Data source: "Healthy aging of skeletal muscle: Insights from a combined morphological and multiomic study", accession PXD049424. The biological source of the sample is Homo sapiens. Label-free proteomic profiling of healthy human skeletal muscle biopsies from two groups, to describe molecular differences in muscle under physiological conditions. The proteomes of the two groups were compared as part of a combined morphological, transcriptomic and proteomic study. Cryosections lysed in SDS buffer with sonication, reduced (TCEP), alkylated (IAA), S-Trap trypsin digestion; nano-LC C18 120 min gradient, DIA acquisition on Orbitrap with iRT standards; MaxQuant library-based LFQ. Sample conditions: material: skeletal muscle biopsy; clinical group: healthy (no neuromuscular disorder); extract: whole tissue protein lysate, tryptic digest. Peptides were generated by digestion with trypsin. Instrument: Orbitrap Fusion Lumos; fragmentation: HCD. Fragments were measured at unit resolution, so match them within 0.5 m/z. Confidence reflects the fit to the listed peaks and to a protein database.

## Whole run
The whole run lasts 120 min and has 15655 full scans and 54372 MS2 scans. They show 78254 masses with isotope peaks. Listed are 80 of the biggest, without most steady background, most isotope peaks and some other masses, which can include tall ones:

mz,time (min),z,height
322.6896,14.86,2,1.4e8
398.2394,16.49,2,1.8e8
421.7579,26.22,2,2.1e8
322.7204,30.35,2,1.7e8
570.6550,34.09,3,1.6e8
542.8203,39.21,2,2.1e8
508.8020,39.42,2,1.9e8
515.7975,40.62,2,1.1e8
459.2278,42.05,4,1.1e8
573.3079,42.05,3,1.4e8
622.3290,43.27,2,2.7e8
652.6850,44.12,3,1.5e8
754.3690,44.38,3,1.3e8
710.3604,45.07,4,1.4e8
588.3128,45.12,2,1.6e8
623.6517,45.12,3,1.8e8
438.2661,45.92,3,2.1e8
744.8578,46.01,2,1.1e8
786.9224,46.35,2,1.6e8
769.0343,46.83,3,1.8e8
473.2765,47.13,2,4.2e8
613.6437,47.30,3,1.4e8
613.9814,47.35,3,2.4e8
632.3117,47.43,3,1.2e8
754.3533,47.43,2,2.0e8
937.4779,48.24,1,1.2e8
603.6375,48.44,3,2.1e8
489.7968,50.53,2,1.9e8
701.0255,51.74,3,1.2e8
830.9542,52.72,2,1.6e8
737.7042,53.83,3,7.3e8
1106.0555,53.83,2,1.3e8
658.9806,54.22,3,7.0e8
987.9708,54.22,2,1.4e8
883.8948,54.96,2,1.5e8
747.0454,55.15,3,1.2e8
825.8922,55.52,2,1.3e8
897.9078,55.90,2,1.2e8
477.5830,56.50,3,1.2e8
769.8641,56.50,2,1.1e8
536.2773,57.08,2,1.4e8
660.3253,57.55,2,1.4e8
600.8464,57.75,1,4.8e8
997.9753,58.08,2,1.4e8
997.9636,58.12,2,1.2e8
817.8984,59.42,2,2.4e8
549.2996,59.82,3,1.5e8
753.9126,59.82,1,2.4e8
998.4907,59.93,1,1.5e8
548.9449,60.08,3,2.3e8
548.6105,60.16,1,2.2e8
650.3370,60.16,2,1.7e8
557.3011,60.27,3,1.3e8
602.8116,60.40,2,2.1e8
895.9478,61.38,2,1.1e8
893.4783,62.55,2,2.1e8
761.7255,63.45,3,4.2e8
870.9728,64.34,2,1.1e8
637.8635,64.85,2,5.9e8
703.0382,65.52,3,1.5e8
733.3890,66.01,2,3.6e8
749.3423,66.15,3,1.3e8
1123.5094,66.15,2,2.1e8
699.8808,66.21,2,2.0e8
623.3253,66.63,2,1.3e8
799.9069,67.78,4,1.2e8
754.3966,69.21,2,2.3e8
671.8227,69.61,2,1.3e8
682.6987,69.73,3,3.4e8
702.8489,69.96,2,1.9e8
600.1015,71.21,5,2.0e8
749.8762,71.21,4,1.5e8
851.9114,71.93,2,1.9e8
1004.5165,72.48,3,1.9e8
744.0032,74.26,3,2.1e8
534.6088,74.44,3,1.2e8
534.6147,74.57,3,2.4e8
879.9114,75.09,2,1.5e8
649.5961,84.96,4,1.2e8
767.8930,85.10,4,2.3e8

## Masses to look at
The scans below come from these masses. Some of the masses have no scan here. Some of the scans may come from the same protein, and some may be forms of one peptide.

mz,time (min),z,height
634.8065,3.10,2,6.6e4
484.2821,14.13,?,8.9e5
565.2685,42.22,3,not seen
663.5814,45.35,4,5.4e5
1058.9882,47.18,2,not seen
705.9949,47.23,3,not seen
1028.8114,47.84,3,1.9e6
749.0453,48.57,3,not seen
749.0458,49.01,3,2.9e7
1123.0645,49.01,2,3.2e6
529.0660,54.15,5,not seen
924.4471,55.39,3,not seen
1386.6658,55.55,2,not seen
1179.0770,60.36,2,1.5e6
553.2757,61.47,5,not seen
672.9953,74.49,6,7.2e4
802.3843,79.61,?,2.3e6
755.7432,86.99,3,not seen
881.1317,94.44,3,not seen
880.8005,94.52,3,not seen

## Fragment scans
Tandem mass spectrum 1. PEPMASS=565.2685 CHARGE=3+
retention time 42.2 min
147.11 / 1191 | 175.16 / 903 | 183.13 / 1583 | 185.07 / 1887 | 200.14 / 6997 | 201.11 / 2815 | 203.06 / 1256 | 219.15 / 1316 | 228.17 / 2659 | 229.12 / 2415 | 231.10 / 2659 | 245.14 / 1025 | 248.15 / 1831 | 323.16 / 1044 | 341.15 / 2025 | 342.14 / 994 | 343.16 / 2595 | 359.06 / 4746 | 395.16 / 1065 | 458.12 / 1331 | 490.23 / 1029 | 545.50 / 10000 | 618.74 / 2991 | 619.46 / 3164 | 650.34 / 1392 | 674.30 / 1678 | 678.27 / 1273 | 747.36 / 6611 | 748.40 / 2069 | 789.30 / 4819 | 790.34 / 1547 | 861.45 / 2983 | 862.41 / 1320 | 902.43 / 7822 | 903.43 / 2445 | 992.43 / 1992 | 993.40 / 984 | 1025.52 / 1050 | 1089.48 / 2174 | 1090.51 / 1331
Annotation: 147.11: y1, 203.06: a2, 231.10: b2, 245.14: y2-NH3, 341.15: b3-H2O, 359.06: b3, 458.12: b4, 545.50: y9(2+), 618.74: y10(2+), 650.34: y5, 674.30: a6, 747.36: y6, 748.40: y6 M+1, 861.45: y7, 862.41: y7 M+1, 992.43: y8, 993.40: y8 M+1, 1089.48: y9, 1090.51: y9 M+1
Top candidate: DDQVFPMNPPKYDK, probability 99%

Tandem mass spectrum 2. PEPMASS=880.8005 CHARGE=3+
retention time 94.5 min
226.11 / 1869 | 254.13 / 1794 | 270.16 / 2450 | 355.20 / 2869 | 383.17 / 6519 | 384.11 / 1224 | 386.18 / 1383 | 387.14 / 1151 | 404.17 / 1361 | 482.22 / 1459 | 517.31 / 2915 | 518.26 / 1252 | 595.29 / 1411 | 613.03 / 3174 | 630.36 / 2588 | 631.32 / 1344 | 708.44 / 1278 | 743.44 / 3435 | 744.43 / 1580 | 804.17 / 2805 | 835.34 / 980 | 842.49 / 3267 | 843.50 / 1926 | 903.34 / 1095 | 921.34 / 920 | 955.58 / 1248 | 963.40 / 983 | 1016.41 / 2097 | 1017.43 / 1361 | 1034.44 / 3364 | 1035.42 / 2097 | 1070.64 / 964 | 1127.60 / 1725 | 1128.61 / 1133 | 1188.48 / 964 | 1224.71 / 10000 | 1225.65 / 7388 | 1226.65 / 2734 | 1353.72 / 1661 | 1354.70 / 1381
Annotation: 386.18: y3-H2O, 404.17: y3, 482.22: b9(2+), 517.31: y4, 518.26: y4 M+1, 613.03: y11(2+), 630.36: y5, 743.44: y6, 744.43: y6 M+1, 804.17: y15(2+), 835.34: b8, 842.49: y7, 903.34: y17(2+), 955.58: y8, 963.40: b9, 1016.41: b10-H2O, 1034.44: b10, 1035.42: b10 M+1, 1070.64: y9, 1127.60: y10, 1128.61: y10 M+1, 1188.48: b12, 1224.71: y11, 1225.65: y11 M+1, 1353.72: y12, 1354.70: y12 M+1
Top candidate: ITFTGEADQAPGVEPGDIVLLLQEK, probability 99%

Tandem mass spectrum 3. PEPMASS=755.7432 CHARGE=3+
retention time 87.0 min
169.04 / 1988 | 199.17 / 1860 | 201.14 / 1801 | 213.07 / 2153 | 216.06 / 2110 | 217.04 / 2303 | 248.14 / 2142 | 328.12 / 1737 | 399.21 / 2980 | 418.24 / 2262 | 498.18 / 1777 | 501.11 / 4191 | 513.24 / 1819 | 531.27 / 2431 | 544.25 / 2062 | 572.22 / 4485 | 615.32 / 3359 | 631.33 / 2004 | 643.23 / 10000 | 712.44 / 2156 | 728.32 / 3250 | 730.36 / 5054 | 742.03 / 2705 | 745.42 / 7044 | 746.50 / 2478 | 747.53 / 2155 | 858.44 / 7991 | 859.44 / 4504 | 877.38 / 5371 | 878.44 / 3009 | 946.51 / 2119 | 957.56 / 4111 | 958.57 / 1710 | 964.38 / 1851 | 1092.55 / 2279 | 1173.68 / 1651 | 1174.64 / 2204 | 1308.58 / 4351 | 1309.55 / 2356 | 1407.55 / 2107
Annotation: 248.14: y2, 418.24: y4, 513.24: y5-H2O, 531.27: y5, 544.25: b5, 631.33: b6, 712.44: b7-H2O, 730.36: b7, 745.42: y7, 746.50: y7 M+1, 858.44: y8, 859.44: y8 M+1, 877.38: b8, 878.44: b8 M+1, 946.51: b9-H2O, 957.56: y9, 958.57: y9 M+1, 964.38: b9, 1092.55: b10, 1173.68: y11, 1308.58: b12, 1309.55: b12 M+1, 1407.55: b13
Top candidate: (-17.03)-QVPVHSVFSQSEVIDVIAVTK, probability 99%

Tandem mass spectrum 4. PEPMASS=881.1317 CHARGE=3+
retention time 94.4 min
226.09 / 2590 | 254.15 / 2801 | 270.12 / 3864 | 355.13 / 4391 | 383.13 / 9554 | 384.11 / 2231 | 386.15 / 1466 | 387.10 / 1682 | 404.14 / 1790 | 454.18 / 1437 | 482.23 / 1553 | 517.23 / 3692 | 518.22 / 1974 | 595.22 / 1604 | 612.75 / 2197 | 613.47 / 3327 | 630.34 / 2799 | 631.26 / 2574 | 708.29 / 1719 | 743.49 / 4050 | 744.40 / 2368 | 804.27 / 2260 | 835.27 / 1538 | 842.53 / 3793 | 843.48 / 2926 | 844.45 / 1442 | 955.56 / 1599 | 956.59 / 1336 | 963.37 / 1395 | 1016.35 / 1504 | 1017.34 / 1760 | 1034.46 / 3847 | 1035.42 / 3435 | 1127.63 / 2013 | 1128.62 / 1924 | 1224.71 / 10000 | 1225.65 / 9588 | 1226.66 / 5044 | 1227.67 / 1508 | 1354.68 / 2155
Annotation: 386.15: y3-H2O, 387.10: y3-NH3, 404.14: y3, 482.23: b9(2+), 517.23: y4, 595.22: b12(2+), 612.75: y11(2+), 630.34: y5, 743.49: y6, 744.40: y6 M+1, 804.27: y15(2+), 835.27: b8, 842.53: y7, 955.56: y8, 963.37: b9, 1017.34: b10-NH3, 1034.46: b10, 1127.63: y10, 1224.71: y11, 1225.65: y11 M+1
Top candidate: ITFTGEADQAPGVEPGDIVLLLQEK with an M+1 precursor, probability 90%

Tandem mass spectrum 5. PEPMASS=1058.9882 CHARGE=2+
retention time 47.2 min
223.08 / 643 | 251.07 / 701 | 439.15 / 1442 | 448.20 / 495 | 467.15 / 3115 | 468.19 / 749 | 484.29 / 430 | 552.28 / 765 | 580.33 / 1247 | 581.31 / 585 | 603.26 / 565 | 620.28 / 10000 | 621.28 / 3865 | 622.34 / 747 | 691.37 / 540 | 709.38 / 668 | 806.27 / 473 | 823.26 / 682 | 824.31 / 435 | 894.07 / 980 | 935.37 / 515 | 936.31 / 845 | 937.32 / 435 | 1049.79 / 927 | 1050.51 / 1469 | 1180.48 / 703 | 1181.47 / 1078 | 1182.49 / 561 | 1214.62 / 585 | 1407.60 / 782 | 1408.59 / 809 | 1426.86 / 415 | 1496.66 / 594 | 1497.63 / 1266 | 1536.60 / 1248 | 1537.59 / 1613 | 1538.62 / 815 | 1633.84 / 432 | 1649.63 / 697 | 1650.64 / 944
Annotation: 439.15: a4, 448.20: y3-H2O, 467.15: b4, 468.19: b4 M+1, 552.28: a5, 580.33: b5, 581.31: b5 M+1, 603.26: y5-NH3, 620.28: y5, 621.28: y5 M+1, 691.37: b6-H2O, 709.38: b6, 823.26: b7, 824.31: b7 M+1, 894.07: y15(2+), 935.37: y8, 936.31: b8, 937.32: b8 M+1, 1050.51: b9, 1180.48: y10, 1181.47: b10, 1182.49: b10 M+1, 1407.60: y12, 1408.59: y12 M+1, 1496.66: b13, 1536.60: y13, 1649.63: y14, 1650.64: b15
Top candidate: SELHIENLNMEADPGQYR with an M+1 precursor, probability 75%; or SELHIEN(+0.98)LNMEADPGQYR, probability 10%

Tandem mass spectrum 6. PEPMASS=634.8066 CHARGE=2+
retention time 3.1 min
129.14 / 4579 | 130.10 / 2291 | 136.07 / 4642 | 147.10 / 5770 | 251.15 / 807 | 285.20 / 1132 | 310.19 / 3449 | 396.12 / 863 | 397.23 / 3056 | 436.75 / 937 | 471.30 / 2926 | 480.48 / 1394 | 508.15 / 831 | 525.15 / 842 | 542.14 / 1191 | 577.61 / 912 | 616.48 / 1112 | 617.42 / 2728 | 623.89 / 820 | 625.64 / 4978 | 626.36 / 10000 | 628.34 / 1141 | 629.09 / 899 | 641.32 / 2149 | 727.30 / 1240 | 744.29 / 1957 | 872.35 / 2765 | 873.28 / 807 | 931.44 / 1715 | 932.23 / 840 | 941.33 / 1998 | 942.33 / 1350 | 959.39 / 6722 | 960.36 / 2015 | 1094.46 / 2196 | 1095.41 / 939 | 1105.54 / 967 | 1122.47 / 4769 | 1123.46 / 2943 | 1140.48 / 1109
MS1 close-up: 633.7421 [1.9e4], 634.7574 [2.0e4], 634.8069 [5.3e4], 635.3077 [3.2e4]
Annotation: 129.14: y1-H2O, 136.07: immonium Y, 147.10: y1, 285.20: b2, 310.19: y2, 396.12: b3-NH3, 397.23: y3, 436.75: b7(2+), 508.15: y4-NH3, 525.15: y4 or b4-NH3, 542.14: b4, 625.64: prec-H2O(2+), 628.34: y5, 641.32: b5, 727.30: y6, 744.29: b6, 872.35: b7, 873.28: b7 M+1, 931.44: a8, 941.33: b8-H2O, 942.33: b8-H2O M+1, 959.39: b8, 960.36: b8 M+1, 1094.46: a9, 1105.54: b9-NH3, 1122.47: b9, 1140.48: y9
Top candidate: QRQEVCQSYK, probability 90%; or RQQEVCQSYK, probability 5%
Two adjacent residues could be the other way round.

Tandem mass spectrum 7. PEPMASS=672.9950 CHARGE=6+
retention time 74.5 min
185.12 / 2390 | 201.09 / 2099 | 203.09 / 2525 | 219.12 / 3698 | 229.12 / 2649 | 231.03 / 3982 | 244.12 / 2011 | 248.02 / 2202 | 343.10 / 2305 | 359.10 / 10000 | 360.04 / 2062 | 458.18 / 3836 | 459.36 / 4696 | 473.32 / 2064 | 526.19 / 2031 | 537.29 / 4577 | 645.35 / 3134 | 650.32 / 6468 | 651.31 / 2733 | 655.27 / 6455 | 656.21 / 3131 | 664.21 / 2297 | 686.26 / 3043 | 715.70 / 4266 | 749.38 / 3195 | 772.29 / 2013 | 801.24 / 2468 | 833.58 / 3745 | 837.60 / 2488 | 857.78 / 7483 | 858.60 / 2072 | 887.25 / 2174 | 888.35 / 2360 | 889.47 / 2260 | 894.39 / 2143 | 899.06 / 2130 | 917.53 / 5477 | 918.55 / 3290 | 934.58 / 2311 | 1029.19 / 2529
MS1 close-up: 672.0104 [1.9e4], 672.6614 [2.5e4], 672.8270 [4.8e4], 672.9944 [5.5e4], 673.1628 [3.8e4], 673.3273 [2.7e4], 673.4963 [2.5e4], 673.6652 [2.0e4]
Annotation: 203.09: a2, 231.03: b2, 359.10: b3, 360.04: b3 M+1, 458.18: b4, 459.36: y8(2+), 537.29: y4, 650.32: y5, 651.31: y5 M+1, 749.38: y6, 899.06: y15(2+), 917.53: y8, 918.55: y8 M+1, 934.58: y16(2+), 1029.19: y26(3+)
Top candidate: DDQVFPMNPPKYDKIEDMAMMTHLHEPAVLYNLK with an M+2 precursor, probability 80%; or DDQVFPMN(+0.98)PPKYDKIEDMAMMTHLHEPAVLYNLK with an M+1 precursor, probability 5%
Either deamidation, or the instrument picked a heavier isotope.

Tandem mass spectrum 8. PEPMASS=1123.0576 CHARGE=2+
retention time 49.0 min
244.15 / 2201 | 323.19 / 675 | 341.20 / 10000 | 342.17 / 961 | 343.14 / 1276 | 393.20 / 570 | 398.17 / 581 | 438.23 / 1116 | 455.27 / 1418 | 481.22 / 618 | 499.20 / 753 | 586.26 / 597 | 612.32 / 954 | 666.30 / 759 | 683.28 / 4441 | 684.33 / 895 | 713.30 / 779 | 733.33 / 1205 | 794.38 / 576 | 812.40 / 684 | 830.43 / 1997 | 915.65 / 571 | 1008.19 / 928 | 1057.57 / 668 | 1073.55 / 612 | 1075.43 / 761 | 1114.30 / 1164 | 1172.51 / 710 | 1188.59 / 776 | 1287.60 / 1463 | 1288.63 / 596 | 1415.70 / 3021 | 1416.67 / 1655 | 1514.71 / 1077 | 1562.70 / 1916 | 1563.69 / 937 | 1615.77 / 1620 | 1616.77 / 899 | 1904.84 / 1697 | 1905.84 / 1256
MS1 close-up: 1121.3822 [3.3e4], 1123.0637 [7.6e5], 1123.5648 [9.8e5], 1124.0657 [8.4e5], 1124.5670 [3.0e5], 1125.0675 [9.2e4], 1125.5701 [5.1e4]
Annotation: 244.15: y2, 323.19: y3-H2O, 341.20: y3, 398.17: b5-H2O, 438.23: y4-NH3, 455.27: y4, 499.20: b6-H2O, 586.26: y5, 612.32: b7-H2O, 666.30: y6-NH3, 683.28: y6, 684.33: y6 M+1, 713.30: b8-H2O, 830.43: y7 or b9, 915.65: y16(2+), 1008.19: y19(2+), 1057.57: y9, 1073.55: b11, 1114.30: prec-H2O(2+), 1172.51: y10, 1188.59: b12, 1287.60: y11, 1415.70: y12, 1416.67: y12 M+1, 1514.71: y13, 1562.70: b15, 1563.69: b15 M+1, 1615.77: y14, 1616.77: y14 M+1, 1904.84: b18, 1905.84: b18 M+1
Top candidate: TEGGATLTVKDDQVFPMNPPK, probability 98%

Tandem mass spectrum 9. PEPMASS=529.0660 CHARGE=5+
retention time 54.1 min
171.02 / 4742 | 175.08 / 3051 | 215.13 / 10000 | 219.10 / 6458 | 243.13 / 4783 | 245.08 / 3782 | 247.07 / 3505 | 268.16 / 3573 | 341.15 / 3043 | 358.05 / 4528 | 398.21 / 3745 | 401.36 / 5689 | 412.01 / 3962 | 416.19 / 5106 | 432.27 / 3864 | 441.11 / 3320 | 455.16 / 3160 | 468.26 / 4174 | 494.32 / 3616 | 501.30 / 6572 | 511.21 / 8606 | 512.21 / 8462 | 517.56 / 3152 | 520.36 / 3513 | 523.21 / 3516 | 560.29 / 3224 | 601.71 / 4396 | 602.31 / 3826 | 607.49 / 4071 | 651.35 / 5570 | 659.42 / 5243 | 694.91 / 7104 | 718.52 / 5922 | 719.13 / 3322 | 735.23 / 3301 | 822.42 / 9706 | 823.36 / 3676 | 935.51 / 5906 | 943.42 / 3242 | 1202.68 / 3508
Annotation: 175.08: y1, 215.13: a2, 243.13: b2, 432.27: y3, 560.29: b5, 607.49: y15(3+) or b16(3+), 651.35: y16(3+), 659.42: y5, 694.91: y17(3+), 718.52: y18(3+), 735.23: y12(2+), 822.42: y6, 823.36: y6 M+1, 935.51: y7, 1202.68: y10
Top candidate: IEDMAMMTHLHEPAVLYNLKER, probability 99%

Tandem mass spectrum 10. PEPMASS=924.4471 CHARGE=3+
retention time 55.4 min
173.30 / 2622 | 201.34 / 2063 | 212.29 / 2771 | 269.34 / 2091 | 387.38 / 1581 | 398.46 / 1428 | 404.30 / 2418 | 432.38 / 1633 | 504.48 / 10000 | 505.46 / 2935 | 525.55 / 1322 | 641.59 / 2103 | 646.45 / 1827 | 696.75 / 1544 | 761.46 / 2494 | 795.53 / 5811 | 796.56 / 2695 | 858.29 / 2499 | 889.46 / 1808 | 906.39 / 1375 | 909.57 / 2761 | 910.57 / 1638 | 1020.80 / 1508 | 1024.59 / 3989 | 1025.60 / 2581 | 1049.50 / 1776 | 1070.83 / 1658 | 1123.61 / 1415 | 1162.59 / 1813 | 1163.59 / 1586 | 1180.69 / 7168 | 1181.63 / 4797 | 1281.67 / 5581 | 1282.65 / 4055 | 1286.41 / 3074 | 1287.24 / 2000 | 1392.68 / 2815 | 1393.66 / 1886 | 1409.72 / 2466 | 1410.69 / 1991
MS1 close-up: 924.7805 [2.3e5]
Annotation: 173.30: a2, 201.34: b2, 398.46: y7(2+), 504.48: y4, 505.46: y4 M+1, 641.59: y5 or y12(2+), 795.53: y7, 906.39: y16(2+), 909.57: y8, 910.57: y8 M+1, 1024.59: y9, 1025.60: y9 M+1, 1070.83: y19(2+), 1123.61: y10, 1162.59: y11-H2O, 1163.59: y11-H2O M+1, 1180.69: y11, 1181.63: y11 M+1, 1281.67: y12, 1282.65: y12 M+1, 1286.41: y23(2+), 1392.68: y13-NH3, 1393.66: y13-NH3 M+1, 1409.72: y13, 1410.69: y13 M+1
Top candidate: VTPNGYTLDQC(+57.02)IQTGVDNPGHPFIK, probability 90%

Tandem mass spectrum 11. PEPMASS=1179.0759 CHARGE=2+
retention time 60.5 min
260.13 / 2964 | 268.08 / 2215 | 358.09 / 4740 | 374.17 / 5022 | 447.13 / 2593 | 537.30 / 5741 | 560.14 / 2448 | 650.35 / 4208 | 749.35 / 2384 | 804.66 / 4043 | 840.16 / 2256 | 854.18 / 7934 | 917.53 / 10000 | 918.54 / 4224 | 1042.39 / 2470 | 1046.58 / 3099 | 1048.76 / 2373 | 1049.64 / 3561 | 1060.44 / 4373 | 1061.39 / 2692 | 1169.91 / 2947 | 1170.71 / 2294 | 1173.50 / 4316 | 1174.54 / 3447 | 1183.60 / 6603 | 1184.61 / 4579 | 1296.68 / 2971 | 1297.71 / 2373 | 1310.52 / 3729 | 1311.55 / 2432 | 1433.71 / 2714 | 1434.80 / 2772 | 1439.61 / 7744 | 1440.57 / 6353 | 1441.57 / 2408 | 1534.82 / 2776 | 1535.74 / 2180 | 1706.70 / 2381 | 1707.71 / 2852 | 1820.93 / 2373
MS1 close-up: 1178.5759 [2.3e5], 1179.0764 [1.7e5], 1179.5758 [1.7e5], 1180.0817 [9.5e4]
Annotation: 260.13: y2, 358.09: b3, 374.17: y3, 537.30: y4, 560.14: b5, 650.35: y5, 749.35: y6, 804.66: b14(2+), 854.18: b15(2+), 917.53: y8, 918.54: y8 M+1, 1042.39: b9-H2O, 1046.58: y9, 1048.76: y18-H2O(2+) or b18(2+), 1060.44: b9, 1061.39: b9 M+1, 1173.50: b10, 1174.54: b10 M+1, 1183.60: y10, 1184.61: y10 M+1, 1296.68: y11, 1297.71: y11 M+1, 1310.52: b11, 1311.55: b11 M+1, 1433.71: y12, 1434.80: y12 M+1, 1439.61: b12, 1440.57: b12 M+1, 1534.82: y13, 1535.74: y13 M+1, 1706.70: b15, 1707.71: b15 M+1
Top candidate: IEDMAMMTHLHEPAVLYNLK with an M+1 precursor, probability 70%

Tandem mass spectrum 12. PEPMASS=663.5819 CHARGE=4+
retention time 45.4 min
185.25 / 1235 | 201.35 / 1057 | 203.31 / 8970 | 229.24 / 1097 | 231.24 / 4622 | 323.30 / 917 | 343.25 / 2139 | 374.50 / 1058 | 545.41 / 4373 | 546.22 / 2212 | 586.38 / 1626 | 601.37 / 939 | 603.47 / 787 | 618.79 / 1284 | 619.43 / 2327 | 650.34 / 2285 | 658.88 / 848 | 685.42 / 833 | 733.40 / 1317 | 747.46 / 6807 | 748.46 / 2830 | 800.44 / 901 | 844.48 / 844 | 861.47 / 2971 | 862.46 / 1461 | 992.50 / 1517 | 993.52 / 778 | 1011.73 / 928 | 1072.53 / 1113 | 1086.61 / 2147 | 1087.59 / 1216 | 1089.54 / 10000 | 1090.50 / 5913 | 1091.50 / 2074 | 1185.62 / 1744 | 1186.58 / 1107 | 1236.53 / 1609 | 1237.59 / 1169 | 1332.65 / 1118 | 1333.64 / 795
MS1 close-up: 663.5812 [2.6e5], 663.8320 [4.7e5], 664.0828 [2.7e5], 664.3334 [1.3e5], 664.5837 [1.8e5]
Compared with scan 1, the neutral mass is about 957.51 Da heavier. Shared peaks include that scan's y5, y6, y7, y8, y9, y9(2+) and y10(2+).
Annotation: 203.31: a2, 231.24: b2, 374.50: y6(2+), 545.41: y9(2+), 618.79: y10(2+), 650.34: y5, 658.88: b13(2+), 747.46: y6, 748.46: y6 M+1, 844.48: y7-NH3, 861.47: y7, 862.46: y7 M+1, 992.50: y8, 993.52: y8 M+1, 1011.73: y17(2+), 1072.53: y9-NH3, 1089.54: y9, 1090.50: y9 M+1, 1236.53: y10, 1237.59: y10 M+1
Top candidate: TEAGATVTVKDDQVFPMNPPKYDK, probability 55%; or TEGGATLTVKDDQVFPMNPPKYDK, probability 35%
The fragments do not clearly separate these candidates.

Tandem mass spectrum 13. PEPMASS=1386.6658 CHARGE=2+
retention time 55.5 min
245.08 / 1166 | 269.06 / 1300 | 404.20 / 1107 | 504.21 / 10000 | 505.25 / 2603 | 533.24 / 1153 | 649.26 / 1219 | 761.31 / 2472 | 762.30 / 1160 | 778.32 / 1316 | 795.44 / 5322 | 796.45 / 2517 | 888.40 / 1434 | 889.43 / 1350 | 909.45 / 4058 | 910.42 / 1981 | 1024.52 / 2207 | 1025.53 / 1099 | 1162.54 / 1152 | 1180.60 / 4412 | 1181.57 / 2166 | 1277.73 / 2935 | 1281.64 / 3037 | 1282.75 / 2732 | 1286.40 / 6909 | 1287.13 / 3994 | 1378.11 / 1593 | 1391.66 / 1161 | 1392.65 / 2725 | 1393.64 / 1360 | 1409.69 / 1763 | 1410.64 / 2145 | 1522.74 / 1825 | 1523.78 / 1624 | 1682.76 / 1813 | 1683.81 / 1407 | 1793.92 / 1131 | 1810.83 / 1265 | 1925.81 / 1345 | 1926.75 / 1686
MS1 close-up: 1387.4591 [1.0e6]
Relative to scan 10, this peptide measures about 1.00 Da heavier. Shared peaks include that scan's y4, y7, y8, y9, y11, y12, y13 and y23(2+).
Annotation: 504.21: y4, 505.25: y4 M+1, 778.32: y7-NH3, 795.44: y7, 796.45: y7 M+1, 909.45: y8, 910.42: y8 M+1, 1024.52: y9, 1025.53: y9 M+1, 1162.54: y11-H2O, 1180.60: y11, 1181.57: y11 M+1, 1277.73: y23-H2O(2+), 1281.64: y12, 1282.75: y12 M+1, 1286.40: y23(2+), 1391.66: y13-H2O, 1392.65: y13-NH3, 1393.64: y13-NH3 M+1, 1409.69: y13, 1522.74: y14, 1523.78: y14 M+1, 1682.76: y15, 1683.81: y15 M+1, 1793.92: y16-NH3, 1810.83: y16, 1925.81: y17, 1926.75: y17 M+1
Top candidate: VTPN(+0.98)GYTLDQC(+57.02)IQTGVDNPGHPFIK, probability 85%; or VTPNGYTLDQC(+57.02)IQTGVDNPGHPFIK with an M+1 precursor, probability 5%

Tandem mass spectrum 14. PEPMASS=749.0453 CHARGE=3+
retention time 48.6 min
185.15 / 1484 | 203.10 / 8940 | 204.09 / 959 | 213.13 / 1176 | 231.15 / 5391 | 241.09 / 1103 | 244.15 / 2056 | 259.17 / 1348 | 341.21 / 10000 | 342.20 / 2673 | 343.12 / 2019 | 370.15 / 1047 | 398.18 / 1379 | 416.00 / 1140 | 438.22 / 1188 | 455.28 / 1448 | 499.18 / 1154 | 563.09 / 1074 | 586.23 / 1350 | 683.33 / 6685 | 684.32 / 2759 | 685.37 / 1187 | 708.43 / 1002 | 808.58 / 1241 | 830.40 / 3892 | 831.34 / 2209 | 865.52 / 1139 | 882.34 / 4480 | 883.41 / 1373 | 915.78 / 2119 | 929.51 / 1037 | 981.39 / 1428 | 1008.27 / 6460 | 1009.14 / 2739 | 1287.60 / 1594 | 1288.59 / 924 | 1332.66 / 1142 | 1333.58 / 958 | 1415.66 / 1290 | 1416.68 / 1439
The same neutral mass as scan 8, in a different charge state and at about the same time. The peaks in common include that scan's y2, y3, y4, y5, y6, y11, y16(2+) and y19(2+).
Annotation: 203.10: a2, 213.13: b2-H2O, 231.15: b2, 244.15: y2, 259.17: b6(2+), 341.21: y3, 398.18: b5-H2O, 438.22: y4-NH3, 455.28: y4, 499.18: b6-H2O, 586.23: y5, 683.33: y6, 684.32: y6 M+1, 708.43: y12(2+) or b14(2+), 808.58: y14(2+), 830.40: y7 or b9, 915.78: y16(2+), 929.51: y8, 1008.27: y19(2+), 1287.60: y11, 1288.59: y11 M+1, 1415.66: y12 or b14
Top candidate: TEGGATLTVKDDQVFPMNPPK, probability 98%

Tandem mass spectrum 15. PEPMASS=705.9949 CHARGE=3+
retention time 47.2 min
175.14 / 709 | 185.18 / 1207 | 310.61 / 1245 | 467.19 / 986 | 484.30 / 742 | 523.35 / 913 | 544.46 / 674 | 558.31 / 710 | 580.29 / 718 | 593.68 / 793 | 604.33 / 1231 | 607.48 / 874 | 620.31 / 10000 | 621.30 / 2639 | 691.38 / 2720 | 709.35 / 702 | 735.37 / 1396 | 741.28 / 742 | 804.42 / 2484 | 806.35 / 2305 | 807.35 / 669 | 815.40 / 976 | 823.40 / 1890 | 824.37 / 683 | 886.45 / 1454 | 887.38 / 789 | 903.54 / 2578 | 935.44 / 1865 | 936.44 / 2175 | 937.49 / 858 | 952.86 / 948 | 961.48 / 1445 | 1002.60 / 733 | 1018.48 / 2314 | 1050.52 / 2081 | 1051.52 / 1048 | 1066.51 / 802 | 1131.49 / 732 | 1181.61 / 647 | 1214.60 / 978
Annotation: 175.14: y1, 310.61: y5(2+), 467.19: b4, 523.35: y4, 580.29: b5, 620.31: y5, 621.30: y5 M+1, 691.38: b6-H2O or b12(2+), 709.35: b6, 735.37: y6, 806.35: y7, 807.35: y7 M+1, 823.40: b7, 824.37: b7 M+1, 935.44: y8, 936.44: b8, 937.49: b8 M+1, 1050.52: b9, 1051.52: b9 M+1, 1066.51: y9, 1181.61: b10
Top candidate: SELHIENLNMEADPGQYR, probability 99%

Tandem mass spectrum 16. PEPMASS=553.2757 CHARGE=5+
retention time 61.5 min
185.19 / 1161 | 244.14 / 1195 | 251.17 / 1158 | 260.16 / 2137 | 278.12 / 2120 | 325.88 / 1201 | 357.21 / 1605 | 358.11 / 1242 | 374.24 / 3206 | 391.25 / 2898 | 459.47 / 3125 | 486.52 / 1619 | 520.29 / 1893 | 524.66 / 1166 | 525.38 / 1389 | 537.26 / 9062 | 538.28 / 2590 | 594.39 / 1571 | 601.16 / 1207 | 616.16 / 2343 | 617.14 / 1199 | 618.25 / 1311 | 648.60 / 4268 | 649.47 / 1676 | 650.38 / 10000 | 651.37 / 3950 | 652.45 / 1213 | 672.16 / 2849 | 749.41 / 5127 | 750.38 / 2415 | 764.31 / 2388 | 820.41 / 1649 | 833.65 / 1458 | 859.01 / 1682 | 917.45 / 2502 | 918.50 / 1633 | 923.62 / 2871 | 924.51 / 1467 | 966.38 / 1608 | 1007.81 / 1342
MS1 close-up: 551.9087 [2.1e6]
Annotation: 260.16: y2, 325.88: y5(2+), 357.21: y3-NH3, 374.24: y3, 459.47: y8(2+), 520.29: b4, 537.26: y4, 538.28: y4 M+1, 616.16: b15(3+), 648.60: b16(3+) or y11(2+), 650.38: y5, 651.37: y5 M+1, 672.16: b17(3+), 749.41: y6, 750.38: y6 M+1, 764.31: b6, 820.41: y7, 833.65: y14(2+), 859.01: b14(2+), 917.45: y8, 918.50: y8 M+1, 923.62: b15(2+), 966.38: b8, 1007.81: b17(2+)
Top candidate: YDKIEDMAMMTHLHEPAVLYNLK, probability 90%; or FDKIEDM(+15.99)AMMTHLHEPAVLYNLK, probability 5%
The fragments do not clearly separate these candidates.

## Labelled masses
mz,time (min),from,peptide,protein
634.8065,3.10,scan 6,QRQEVCQSYK,ANXA6
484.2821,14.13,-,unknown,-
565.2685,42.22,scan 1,DDQVFPMNPPKYDK,MYH2 (or a close relative)
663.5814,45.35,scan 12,TEAGATVTVKDDQVFPMNPPKYDK (uncertain),-
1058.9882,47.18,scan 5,SELHIENLNMEADPGQYR with an M+1 precursor (modification uncertain),BSG
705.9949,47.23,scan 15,SELHIENLNMEADPGQYR,BSG
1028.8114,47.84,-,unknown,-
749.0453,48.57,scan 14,TEGGATLTVKDDQVFPMNPPK,MYH2
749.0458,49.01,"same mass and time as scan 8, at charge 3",TEGGATLTVKDDQVFPMNPPK,MYH2
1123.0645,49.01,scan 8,TEGGATLTVKDDQVFPMNPPK,MYH2
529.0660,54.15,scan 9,IEDMAMMTHLHEPAVLYNLKER,MYH2 (or a close relative)
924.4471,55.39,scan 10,VTPNGYTLDQC(+57.02)IQTGVDNPGHPFIK,CKMT2
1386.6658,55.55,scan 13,VTPN(+0.98)GYTLDQC(+57.02)IQTGVDNPGHPFIK (modification uncertain),CKMT2
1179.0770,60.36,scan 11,IEDMAMMTHLHEPAVLYNLK with an M+1 precursor (uncertain),"MYH2 (or a close relative), if the peptide is right"
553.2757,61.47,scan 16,YDKIEDMAMMTHLHEPAVLYNLK,MYH2 (or a close relative)
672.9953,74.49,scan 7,DDQVFPMNPPKYDKIEDMAMMTHLHEPAVLYNLK with an M+2 precursor (uncertain),MYH2 (or a close relative)
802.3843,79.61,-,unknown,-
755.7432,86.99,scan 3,(-17.03)-QVPVHSVFSQSEVIDVIAVTK,RPL3L
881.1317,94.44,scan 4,ITFTGEADQAPGVEPGDIVLLLQEK with an M+1 precursor,DNAJA2
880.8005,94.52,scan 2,ITFTGEADQAPGVEPGDIVLLLQEK,DNAJA2

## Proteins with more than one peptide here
- Scans 1, 7, 8, 9, 14 and 16: 5 peptides of Myosin-2 (MYH2, Q9UKX2). These scans cover residues 64-109 of its 1941 residues. 4 of the peptides could also come from a close relative. Scan 11 may belong here too.